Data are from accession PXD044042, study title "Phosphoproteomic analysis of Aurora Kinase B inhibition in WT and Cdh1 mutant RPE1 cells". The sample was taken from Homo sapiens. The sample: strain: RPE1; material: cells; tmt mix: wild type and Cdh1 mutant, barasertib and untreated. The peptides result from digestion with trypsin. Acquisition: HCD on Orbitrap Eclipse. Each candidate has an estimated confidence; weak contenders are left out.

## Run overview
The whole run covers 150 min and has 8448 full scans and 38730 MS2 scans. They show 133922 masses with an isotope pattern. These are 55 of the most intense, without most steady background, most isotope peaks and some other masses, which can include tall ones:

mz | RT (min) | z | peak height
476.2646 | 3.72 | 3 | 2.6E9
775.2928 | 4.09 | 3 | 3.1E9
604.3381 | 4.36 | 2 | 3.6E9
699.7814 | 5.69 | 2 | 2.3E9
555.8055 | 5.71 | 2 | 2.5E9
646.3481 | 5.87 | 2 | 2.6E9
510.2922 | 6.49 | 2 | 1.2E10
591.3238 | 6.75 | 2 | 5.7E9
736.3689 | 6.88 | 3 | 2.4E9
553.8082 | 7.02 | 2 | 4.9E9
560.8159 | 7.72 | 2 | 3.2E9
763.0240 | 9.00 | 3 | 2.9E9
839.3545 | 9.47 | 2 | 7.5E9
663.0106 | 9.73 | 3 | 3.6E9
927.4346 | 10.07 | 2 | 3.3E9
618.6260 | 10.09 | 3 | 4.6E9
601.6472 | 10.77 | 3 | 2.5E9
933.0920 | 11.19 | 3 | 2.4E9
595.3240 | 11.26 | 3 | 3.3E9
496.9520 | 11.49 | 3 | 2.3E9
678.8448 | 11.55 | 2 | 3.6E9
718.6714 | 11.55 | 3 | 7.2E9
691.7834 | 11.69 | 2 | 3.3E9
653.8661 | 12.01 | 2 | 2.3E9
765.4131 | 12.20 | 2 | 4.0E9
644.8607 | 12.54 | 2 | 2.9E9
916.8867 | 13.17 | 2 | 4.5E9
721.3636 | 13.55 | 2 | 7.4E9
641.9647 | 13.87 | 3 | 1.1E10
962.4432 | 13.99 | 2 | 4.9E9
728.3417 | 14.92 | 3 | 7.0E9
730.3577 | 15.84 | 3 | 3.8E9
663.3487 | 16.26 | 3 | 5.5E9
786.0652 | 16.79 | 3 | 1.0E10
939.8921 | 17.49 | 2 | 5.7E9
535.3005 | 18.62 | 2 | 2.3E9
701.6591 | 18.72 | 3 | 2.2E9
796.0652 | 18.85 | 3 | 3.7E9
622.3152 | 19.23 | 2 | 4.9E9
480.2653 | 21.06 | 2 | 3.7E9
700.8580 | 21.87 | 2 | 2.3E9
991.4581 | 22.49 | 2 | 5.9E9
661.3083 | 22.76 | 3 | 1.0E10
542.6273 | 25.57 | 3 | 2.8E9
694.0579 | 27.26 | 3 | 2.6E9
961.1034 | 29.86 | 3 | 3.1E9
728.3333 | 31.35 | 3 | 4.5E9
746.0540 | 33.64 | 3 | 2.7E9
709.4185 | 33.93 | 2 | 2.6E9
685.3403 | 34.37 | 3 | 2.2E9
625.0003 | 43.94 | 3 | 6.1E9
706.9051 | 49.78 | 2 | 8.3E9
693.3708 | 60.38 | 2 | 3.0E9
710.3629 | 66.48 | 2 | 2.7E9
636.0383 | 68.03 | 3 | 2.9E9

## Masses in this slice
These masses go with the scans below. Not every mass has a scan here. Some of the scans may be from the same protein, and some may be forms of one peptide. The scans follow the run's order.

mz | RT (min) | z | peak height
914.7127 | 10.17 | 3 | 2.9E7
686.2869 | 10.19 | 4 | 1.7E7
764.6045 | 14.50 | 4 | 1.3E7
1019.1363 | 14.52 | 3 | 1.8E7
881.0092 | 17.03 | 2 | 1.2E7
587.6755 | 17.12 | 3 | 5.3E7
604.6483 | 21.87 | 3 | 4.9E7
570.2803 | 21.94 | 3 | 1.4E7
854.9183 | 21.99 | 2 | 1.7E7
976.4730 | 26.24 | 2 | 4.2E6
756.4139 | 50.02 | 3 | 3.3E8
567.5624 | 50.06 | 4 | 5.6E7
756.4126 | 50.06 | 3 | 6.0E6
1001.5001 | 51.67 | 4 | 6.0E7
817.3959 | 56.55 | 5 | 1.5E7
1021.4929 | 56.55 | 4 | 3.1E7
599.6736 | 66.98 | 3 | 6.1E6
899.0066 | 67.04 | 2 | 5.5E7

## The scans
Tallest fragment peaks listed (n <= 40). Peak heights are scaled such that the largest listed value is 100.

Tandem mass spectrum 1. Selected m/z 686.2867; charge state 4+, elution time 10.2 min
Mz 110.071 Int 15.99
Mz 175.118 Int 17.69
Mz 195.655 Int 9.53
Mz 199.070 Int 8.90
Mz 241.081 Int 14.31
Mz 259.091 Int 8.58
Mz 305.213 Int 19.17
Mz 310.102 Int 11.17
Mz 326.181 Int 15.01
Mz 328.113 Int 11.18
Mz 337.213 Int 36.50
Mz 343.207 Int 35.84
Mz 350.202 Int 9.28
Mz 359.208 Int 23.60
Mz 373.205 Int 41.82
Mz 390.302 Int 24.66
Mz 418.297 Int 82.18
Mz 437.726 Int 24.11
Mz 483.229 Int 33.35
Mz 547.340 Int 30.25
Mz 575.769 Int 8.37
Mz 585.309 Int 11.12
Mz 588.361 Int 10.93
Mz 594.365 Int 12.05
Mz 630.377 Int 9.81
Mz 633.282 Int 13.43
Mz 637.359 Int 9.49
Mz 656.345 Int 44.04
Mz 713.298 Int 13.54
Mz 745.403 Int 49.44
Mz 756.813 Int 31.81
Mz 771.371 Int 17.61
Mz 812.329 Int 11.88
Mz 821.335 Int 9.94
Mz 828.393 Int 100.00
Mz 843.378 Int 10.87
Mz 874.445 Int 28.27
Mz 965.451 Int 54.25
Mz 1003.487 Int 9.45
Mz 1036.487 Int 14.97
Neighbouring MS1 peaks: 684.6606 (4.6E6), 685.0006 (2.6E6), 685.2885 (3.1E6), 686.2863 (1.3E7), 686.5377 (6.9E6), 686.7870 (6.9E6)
Annotated peaks: 110.071 imm. H; 175.118 y1; 241.081 internal EE-H2O; 259.091 internal EE; 305.213 tag ion; 326.181 y3-NH3; 343.207 y3; 390.302 a1; 418.297 b1; 483.229 y9++; 547.340 b2; 575.769 y11++; 585.309 y5; 630.377 b3-H3PO4; 633.282 y12++; 656.345 y6; 713.298 y13++; 745.403 b4-H3PO4; 756.813 y14++; 771.371 y7; 812.329 y15-H2O++; 821.335 y15++; 828.393 y8; 843.378 b4; 874.445 b5-H3PO4; 965.451 y9; 1003.487 b6-H3PO4; 1036.487 y10
Peptide call: (+304.21)-IET(+79.97)DEEESC(+57.02)DNAHGDANQPAR
Reliability: confident
Source protein: Remodeling and spacing factor 1 (RSF1, Q96T23)

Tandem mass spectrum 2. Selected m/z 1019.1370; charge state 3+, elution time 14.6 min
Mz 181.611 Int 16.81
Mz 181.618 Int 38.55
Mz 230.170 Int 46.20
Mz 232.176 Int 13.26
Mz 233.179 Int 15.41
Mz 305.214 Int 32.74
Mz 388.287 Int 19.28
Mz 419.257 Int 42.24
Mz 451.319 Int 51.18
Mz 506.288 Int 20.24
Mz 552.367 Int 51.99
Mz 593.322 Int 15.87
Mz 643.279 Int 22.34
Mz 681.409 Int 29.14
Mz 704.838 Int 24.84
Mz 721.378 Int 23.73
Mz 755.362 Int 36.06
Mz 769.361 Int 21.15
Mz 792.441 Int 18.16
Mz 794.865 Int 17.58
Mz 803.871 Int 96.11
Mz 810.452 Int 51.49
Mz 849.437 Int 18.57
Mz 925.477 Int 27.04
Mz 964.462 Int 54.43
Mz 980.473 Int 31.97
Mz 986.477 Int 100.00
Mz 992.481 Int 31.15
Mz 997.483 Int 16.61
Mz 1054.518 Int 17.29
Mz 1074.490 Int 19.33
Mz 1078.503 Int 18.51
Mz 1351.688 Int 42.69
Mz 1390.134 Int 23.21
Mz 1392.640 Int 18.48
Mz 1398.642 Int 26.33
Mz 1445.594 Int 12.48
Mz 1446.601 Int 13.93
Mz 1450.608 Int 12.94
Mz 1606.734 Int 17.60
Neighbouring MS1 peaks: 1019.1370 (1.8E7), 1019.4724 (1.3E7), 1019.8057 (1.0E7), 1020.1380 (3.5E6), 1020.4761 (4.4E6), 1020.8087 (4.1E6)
Annotated peaks: 305.214 tag ion; 419.257 b1; 451.319 y1; 506.288 b2; 552.367 y2; 593.322 b3; 681.409 y3; 704.838 b10++; 721.378 b4; 769.361 b11++; 792.441 y4-H2O; 803.871 b12-H3PO4++; 810.452 y4; 849.437 b5; 925.477 y5; 964.462 b6; 986.477 p-H3PO4+++; 997.483 y15-H3PO4++; 1054.518 y6; 1074.490 b17-H3PO4++; 1078.503 b7; 1351.688 y9; 1606.734 b12-H3PO4
Peptide call: (+304.21)-NSSQQDNSSRES(+79.97)PSLEDEETK(+304.21)
Reliability: confident
Source protein: Remodeling and spacing factor 1 (RSF1, Q96T23)

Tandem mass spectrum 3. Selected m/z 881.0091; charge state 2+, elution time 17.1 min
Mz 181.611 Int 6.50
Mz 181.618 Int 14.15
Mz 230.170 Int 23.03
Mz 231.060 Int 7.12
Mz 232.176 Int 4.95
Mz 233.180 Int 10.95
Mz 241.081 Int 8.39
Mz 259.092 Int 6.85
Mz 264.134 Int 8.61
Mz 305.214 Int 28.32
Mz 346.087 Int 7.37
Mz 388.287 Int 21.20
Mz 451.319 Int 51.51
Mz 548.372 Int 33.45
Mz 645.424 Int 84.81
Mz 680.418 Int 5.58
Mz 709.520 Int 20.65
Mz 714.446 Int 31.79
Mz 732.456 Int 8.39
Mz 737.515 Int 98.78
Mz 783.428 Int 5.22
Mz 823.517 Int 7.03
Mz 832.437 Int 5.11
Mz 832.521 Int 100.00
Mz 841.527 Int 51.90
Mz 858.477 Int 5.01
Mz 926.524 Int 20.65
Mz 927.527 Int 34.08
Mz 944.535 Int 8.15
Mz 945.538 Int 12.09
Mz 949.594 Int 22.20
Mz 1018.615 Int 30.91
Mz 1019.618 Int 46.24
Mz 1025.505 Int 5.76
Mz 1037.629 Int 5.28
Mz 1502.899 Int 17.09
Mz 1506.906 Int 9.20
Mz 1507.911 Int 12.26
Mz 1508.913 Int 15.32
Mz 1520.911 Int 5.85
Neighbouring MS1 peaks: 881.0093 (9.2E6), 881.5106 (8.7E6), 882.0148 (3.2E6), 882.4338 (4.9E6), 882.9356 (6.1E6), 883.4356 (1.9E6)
Annotated peaks: 305.214 tag ion; 451.319 y1; 548.372 y2; 645.424 y3; 709.520 a1; 714.446 y4-H3PO4; 737.515 b1; 926.524 y6-H3PO4; 949.594 b3; 1018.615 b4-H3PO4
Peptide call: (+304.21)-K(+304.21)PDS(+79.97)PPK(+304.21)
Reliability: confident
Source protein: Remodeling and spacing factor 1 (RSF1, Q96T23)

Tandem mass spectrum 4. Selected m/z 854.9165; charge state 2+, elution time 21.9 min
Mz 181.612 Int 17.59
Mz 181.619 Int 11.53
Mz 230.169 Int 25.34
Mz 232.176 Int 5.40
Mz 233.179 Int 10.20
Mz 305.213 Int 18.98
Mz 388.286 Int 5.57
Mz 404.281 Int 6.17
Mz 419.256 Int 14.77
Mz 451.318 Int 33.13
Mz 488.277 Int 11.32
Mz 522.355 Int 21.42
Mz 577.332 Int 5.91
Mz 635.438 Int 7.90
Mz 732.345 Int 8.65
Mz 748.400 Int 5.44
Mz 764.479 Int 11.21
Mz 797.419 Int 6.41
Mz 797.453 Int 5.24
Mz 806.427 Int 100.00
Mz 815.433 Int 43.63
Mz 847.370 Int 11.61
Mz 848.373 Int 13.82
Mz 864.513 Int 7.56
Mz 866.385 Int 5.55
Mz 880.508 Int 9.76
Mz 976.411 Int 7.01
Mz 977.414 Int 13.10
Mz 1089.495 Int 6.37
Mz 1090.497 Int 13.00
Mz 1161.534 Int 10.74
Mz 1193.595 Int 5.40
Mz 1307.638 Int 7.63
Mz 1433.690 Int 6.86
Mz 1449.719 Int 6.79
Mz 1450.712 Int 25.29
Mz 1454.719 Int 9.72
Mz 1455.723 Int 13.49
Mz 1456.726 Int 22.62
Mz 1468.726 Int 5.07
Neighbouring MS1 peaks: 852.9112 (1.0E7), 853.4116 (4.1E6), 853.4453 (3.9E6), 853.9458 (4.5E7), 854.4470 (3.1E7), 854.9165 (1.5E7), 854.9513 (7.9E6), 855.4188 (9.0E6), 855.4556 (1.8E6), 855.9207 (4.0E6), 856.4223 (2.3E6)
Annotated peaks: 305.213 tag ion; 419.256 b1; 451.318 y1; 488.277 b2-H3PO4; 522.355 y2; 635.438 y3; 732.345 b4-H3PO4; 764.479 y4; 847.370 b5-H3PO4; 976.411 b6-H3PO4; 1089.495 b7-H3PO4
Peptide call: (+304.21)-NS(+79.97)EDDELAK(+304.21)
Reliability: confident
Source protein: Remodeling and spacing factor 1 (RSF1, Q96T23)

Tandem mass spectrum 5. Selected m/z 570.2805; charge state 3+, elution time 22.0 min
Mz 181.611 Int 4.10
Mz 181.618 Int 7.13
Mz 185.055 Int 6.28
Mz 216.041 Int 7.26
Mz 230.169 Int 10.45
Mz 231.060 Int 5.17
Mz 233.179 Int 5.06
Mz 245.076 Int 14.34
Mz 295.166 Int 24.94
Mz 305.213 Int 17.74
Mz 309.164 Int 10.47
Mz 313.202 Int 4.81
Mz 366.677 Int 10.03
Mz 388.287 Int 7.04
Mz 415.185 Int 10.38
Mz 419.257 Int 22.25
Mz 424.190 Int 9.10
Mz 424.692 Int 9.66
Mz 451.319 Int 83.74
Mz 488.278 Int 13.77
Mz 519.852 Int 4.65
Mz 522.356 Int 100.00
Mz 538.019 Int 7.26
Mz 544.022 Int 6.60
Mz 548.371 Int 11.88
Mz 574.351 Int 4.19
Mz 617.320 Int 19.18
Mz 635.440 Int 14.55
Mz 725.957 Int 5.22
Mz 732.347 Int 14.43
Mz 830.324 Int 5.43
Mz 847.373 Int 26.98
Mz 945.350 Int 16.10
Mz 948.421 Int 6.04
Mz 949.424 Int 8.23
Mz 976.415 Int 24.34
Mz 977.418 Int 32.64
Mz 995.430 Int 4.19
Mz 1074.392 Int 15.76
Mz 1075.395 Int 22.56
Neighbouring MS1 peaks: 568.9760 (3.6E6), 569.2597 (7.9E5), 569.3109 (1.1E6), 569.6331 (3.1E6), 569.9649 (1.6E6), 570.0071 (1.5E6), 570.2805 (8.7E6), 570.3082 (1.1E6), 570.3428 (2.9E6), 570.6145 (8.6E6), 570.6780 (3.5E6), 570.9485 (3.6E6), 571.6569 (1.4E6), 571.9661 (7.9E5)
Same neutral mass as scan 4, at another charge and at about the same time. Shared peaks include that scan's b1, y1, y2 and y3.
Annotated peaks: 231.060 internal DD; 245.076 internal ED; 305.213 tag ion; 419.257 b1; 451.319 y1; 488.278 b2-H3PO4; 522.356 y2; 617.320 b3-H3PO4; 635.440 y3; 732.347 b4-H3PO4; 830.324 b4; 847.373 b5-H3PO4; 945.350 b5; 976.415 b6-H3PO4; 1074.392 b6
Peptide call: (+304.21)-NS(+79.97)EDDELAK(+304.21)
Reliability: confident
Source protein: Remodeling and spacing factor 1 (RSF1, Q96T23)

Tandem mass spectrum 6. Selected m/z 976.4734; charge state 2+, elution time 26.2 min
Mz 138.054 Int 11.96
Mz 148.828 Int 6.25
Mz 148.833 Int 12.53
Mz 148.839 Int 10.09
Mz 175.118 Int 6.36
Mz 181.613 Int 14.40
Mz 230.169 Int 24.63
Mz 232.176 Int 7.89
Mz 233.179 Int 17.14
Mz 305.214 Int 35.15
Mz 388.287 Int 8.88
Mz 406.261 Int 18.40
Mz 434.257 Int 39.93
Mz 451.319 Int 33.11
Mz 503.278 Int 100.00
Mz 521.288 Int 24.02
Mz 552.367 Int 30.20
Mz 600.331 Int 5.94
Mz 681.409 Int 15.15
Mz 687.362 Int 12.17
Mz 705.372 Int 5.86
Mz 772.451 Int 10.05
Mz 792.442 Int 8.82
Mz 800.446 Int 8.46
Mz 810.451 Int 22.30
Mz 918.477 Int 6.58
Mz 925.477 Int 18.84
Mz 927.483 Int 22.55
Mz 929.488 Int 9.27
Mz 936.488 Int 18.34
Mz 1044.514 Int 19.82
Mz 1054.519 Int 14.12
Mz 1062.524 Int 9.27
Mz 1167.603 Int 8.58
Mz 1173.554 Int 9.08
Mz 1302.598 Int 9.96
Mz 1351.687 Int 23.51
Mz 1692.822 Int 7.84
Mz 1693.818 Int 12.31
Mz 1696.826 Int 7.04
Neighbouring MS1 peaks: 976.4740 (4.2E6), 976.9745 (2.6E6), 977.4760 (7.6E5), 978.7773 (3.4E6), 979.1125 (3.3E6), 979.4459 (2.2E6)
Against scan 2, the neutral mass is about 1103.46 Da lighter. Shared peaks include that scan's y1, y2, y3, y4, y5 and y6.
Annotated peaks: 305.214 tag ion; 406.261 a1; 434.257 b1; 451.319 y1; 503.278 b2-H2O; 521.288 b2; 552.367 y2; 600.331 b3-H2O; 681.409 y3; 687.362 b4-H3PO4; 792.442 y4-H2O; 800.446 b5-H3PO4; 810.451 y4; 925.477 y5; 927.483 p-H3PO4++; 929.488 b6-H3PO4; 1044.514 b7-H3PO4; 1054.519 y6; 1167.603 y7; 1173.554 b8-H3PO4; 1302.598 b9-H3PO4
Peptide call: (+304.21)-ESPS(+79.97)LEDEETK(+304.21)
Reliability: tentative
Competing matches: (+304.21)-ES(+79.97)PSLEDEETK(+304.21) (tentative)
Same sequence; the site is what is uncertain.
Source protein: Remodeling and spacing factor 1 (RSF1, Q96T23)

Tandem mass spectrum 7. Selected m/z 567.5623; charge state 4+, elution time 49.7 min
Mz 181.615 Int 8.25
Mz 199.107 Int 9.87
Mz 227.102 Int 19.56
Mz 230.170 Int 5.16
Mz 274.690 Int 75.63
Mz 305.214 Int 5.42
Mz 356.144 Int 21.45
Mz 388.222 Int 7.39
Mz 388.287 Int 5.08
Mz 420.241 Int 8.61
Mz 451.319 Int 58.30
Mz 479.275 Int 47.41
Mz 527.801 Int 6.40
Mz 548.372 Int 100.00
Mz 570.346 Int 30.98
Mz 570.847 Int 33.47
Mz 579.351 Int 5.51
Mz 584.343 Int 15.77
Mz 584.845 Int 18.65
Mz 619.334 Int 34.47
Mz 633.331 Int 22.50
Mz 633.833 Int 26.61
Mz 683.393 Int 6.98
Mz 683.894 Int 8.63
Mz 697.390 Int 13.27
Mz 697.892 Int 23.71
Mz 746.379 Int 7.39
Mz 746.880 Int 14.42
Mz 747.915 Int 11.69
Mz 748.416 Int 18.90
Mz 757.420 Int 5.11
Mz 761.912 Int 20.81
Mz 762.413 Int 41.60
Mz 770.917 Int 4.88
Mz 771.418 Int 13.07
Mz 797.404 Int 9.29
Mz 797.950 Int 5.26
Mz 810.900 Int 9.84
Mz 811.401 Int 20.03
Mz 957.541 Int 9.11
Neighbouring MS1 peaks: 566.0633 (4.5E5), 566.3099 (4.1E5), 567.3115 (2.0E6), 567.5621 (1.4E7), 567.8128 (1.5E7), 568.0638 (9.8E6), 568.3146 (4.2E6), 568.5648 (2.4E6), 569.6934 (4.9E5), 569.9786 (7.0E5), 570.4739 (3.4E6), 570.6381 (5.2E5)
Annotated peaks: 199.107 internal PE-CO; 227.102 internal PE; 274.690 y2++; 305.214 tag ion; 356.144 internal PEE; 388.222 b4++; 420.241 b1; 451.319 y1; 479.275 b6-H3PO4++; 527.801 b7-H3PO4++; 548.372 y2; 584.343 b8-H3PO4++; 584.845 b8-H3PO4++ iso1; 619.334 b3; 633.331 b8++; 633.833 b8++ iso1; 697.390 b10-H3PO4++; 746.379 b10++; 757.420 b4-H2O; 761.912 b11-H3PO4++; 810.900 b11++; 957.541 b6-H3PO4
Peptide call: (+304.21)-DAQRLS(+79.97)PIPEEVPK(+304.21)
Reliability: confident
Source protein: Remodeling and spacing factor 1 (RSF1, Q96T23)

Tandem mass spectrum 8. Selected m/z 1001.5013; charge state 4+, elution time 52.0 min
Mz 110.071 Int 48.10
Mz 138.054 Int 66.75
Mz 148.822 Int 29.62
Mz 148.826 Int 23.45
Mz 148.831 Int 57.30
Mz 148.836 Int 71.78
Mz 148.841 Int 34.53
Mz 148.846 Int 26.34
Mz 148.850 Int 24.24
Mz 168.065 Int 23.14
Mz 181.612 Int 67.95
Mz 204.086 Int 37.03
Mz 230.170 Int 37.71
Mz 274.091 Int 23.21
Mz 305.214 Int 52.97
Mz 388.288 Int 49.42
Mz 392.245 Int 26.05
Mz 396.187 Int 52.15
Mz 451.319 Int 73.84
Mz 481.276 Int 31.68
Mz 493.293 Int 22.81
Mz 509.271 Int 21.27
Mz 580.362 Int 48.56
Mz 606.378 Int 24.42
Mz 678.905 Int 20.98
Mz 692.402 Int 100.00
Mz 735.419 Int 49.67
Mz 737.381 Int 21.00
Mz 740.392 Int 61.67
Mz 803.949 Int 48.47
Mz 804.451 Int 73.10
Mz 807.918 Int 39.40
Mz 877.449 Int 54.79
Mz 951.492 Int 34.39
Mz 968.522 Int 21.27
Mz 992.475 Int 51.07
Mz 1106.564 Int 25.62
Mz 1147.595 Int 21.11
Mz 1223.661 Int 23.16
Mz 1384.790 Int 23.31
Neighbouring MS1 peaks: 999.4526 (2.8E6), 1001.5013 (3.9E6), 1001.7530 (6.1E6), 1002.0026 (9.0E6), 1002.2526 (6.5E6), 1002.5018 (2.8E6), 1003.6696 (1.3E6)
Annotated peaks: 110.071 imm. H; 305.214 tag ion; 392.245 b1; 396.187 internal PPSN; 451.319 y1; 493.293 b2; 509.271 internal PPSNI; 580.362 y2; 606.378 b3; 692.402 b7++; 735.419 b4; 740.392 y3; 803.949 b10-H3PO4++; 804.451 b10-H3PO4++ iso1; 877.449 y4; 951.492 b6; 992.475 y5
Peptide call: (+304.21)-STLESEK(+304.21)PGS(+79.97)PEAAETSPPSNIIDHC(+57.02)EK(+304.21)
Reliability: fairly confident
Source protein: Remodeling and spacing factor 1 (RSF1, Q96T23)

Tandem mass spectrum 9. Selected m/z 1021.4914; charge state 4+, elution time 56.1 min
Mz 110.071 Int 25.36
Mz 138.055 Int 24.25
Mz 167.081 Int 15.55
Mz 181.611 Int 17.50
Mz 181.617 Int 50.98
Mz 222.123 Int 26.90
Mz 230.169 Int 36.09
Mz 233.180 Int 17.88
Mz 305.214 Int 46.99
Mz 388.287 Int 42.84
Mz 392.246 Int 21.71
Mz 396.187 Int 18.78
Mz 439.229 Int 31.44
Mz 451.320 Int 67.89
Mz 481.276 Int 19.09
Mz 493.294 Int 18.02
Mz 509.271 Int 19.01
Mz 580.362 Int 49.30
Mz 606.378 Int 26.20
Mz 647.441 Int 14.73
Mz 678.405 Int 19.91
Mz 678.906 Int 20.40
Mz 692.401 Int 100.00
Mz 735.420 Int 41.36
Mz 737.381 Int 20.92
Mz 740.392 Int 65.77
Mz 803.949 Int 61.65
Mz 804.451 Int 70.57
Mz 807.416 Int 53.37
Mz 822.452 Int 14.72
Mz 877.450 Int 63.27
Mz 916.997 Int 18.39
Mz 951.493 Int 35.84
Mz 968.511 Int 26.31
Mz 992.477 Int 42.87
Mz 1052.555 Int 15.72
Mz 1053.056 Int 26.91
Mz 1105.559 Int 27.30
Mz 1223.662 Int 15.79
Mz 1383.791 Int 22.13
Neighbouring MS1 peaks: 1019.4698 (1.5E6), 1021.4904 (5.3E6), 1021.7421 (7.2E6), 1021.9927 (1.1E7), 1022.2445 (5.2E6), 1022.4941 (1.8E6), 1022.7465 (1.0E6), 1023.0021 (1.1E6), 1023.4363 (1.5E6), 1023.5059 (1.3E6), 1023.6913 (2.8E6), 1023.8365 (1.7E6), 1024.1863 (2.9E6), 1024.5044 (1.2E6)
Against scan 8, the neutral mass is about 79.96 Da heavier. Recurring here: scan 8's b4, b6, b7++, y1, y2, y3, y4 and y5.
Annotated peaks: 110.071 imm. H; 305.214 tag ion; 392.246 b1; 396.187 internal PPSN; 439.229 y4++; 451.320 y1; 493.294 b2; 509.271 internal PPSNI; 580.362 y2; 606.378 b3; 692.401 b7++; 735.420 b4; 740.392 y3; 803.949 b10-H3PO4++; 804.451 b10-H3PO4++ iso1; 807.416 y11++; 822.452 b5; 877.450 y4; 916.997 b12-H3PO4++; 951.493 b6; 992.477 y5; 1052.555 b15-H3PO4++; 1053.056 b15-H3PO4++ iso1; 1105.559 y6; 1383.791 b7
Peptide call: (+304.21)-STLESEK(+304.21)PGS(+79.97)PEAAETS(+79.97)PPSNIIDHC(+57.02)EK(+304.21)
Reliability: fairly confident
Competing matches: (+304.21)-STLESEK(+304.21)PGS(+79.97)PEAAET(+79.97)SPPSNIIDHC(+57.02)EK(+304.21) (doubtful)
Same sequence; the site is what is uncertain.
Source protein: Remodeling and spacing factor 1 (RSF1, Q96T23)

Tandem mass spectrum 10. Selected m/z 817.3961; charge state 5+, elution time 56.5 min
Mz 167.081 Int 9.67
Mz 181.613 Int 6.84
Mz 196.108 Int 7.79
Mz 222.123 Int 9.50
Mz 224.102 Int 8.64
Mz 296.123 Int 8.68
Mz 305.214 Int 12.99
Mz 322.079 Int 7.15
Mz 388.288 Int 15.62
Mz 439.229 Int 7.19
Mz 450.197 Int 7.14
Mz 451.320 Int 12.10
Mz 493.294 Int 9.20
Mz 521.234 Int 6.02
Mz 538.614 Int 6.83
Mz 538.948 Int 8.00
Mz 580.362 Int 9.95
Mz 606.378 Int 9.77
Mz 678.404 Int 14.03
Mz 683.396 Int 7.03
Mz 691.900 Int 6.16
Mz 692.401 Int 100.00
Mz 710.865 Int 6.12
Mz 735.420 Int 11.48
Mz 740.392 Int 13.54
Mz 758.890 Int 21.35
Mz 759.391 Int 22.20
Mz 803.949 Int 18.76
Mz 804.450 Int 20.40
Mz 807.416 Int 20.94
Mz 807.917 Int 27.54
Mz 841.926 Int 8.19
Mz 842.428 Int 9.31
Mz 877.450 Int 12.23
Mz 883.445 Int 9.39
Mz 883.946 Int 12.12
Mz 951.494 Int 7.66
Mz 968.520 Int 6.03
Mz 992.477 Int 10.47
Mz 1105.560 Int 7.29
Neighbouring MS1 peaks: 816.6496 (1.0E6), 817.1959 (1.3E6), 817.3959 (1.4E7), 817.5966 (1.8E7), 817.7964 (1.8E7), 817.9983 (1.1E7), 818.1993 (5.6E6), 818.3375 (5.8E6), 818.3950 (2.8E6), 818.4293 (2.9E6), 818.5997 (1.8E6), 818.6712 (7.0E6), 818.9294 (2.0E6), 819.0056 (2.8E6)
Same neutral mass as scan 9, in a different charge state and at about the same time. The peaks in common include scan 9's y1, y2, y3, y4, y4++, y5, y6 and y11++.
Annotated peaks: 305.214 tag ion; 322.079 internal PGS(+79.97); 439.229 y4++; 451.320 y1; 493.294 b2; 538.614 y11+++; 538.948 y11+++ iso1; 580.362 y2; 606.378 b3; 683.396 b7-H2O++; 692.401 b7++; 735.420 b4; 740.392 y3; 758.890 y10++; 759.391 y10++ iso1; 803.949 b10-H3PO4++; 804.450 b10-H3PO4++ iso1; 807.416 y11++; 807.917 y11++ iso1; 841.926 y12-H3PO4++; 842.428 y12-H3PO4++ iso1; 877.450 y4; 951.494 b6; 992.477 y5; 1105.560 y6
Peptide call: (+304.21)-STLESEK(+304.21)PGS(+79.97)PEAAETS(+79.97)PPSNIIDHC(+57.02)EK(+304.21)
Reliability: fairly confident
Source protein: Remodeling and spacing factor 1 (RSF1, Q96T23)

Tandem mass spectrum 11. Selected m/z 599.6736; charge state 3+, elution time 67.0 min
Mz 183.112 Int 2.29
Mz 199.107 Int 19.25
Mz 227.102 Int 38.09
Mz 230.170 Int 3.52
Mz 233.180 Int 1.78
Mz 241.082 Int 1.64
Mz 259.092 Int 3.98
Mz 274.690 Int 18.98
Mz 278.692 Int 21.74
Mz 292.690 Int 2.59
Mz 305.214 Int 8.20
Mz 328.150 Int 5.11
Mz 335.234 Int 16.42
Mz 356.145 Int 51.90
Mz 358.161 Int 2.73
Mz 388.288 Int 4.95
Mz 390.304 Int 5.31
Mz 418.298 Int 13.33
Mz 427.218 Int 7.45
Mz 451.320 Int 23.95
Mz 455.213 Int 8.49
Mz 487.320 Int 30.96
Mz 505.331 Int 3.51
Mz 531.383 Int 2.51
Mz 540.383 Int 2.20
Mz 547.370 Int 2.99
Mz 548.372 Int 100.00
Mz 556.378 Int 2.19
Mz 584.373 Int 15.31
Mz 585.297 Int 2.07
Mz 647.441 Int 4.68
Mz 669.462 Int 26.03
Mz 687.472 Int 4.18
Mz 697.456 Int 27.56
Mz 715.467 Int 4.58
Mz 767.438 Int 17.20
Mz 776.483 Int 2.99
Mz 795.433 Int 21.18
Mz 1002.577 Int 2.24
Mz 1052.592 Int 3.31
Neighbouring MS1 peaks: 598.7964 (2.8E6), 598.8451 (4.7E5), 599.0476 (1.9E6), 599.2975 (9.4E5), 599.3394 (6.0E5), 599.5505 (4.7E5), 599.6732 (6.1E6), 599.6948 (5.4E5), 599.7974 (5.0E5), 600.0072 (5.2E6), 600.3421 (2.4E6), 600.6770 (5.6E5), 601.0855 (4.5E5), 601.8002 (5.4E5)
Compared with scan 7, this peptide measures about 470.22 Da lighter. The peaks in common include scan 7's y1, y2 and y2++.
Annotated peaks: 199.107 internal PE-CO; 227.102 internal PE; 241.082 internal EE-H2O; 259.092 internal EE; 274.690 y2++; 305.214 tag ion; 356.145 internal PEE; 358.161 internal EEV; 390.304 a1; 418.298 b1; 451.320 y1; 455.213 internal PEEV; 487.320 b2-H3PO4; 548.372 y2; 584.373 b3-H3PO4; 585.297 b2; 647.441 y3; 697.456 b4-H3PO4; 767.438 a4; 776.483 y4; 795.433 b4; 1002.577 y6; 1052.592 b7-H3PO4
Peptide call: (+304.21)-LS(+79.97)PIPEEVPK(+304.21)
Reliability: confident
Source protein: Remodeling and spacing factor 1 (RSF1, Q96T23)

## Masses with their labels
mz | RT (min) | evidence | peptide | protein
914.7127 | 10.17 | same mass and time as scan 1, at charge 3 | (+304.21)-IET(+79.97)DEEESC(+57.02)DNAHGDANQPAR | RSF1
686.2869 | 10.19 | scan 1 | (+304.21)-IET(+79.97)DEEESC(+57.02)DNAHGDANQPAR | RSF1
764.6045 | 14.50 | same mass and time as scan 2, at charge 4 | (+304.21)-NSSQQDNSSRES(+79.97)PSLEDEETK(+304.21) | RSF1
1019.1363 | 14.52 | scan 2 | (+304.21)-NSSQQDNSSRES(+79.97)PSLEDEETK(+304.21) | RSF1
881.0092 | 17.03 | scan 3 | (+304.21)-K(+304.21)PDS(+79.97)PPK(+304.21) | RSF1
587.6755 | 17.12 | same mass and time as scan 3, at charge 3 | (+304.21)-K(+304.21)PDS(+79.97)PPK(+304.21) | RSF1
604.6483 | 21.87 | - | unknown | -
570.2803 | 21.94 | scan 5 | (+304.21)-NS(+79.97)EDDELAK(+304.21) | RSF1
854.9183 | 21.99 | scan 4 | (+304.21)-NS(+79.97)EDDELAK(+304.21) | RSF1
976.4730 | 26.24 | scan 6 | (+304.21)-ESPS(+79.97)LEDEETK(+304.21) (site uncertain) | RSF1
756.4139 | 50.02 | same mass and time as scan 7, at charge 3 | (+304.21)-DAQRLS(+79.97)PIPEEVPK(+304.21) | RSF1
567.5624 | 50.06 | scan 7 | (+304.21)-DAQRLS(+79.97)PIPEEVPK(+304.21) | RSF1
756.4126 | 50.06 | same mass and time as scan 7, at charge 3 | (+304.21)-DAQRLS(+79.97)PIPEEVPK(+304.21) | RSF1
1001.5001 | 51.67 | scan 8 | (+304.21)-STLESEK(+304.21)PGS(+79.97)PEAAETSPPSNIIDHC(+57.02)EK(+304.21) | RSF1
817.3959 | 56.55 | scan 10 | (+304.21)-STLESEK(+304.21)PGS(+79.97)PEAAETS(+79.97)PPSNIIDHC(+57.02)EK(+304.21) | RSF1
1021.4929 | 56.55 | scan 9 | (+304.21)-STLESEK(+304.21)PGS(+79.97)PEAAETS(+79.97)PPSNIIDHC(+57.02)EK(+304.21) (site uncertain) | RSF1
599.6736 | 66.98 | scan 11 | (+304.21)-LS(+79.97)PIPEEVPK(+304.21) | RSF1
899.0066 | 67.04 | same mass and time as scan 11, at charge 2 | (+304.21)-LS(+79.97)PIPEEVPK(+304.21) | RSF1

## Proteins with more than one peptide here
- Scans 1, 2, 3, 4, 5, 6, 7, 8, 9, 10 and 11: 8 peptides of Remodeling and spacing factor 1 (RSF1, Q96T23). These scans cover residues 216-236, 599-640, 745-751, 1257-1265 and 1303-1323 of its 1441 residues.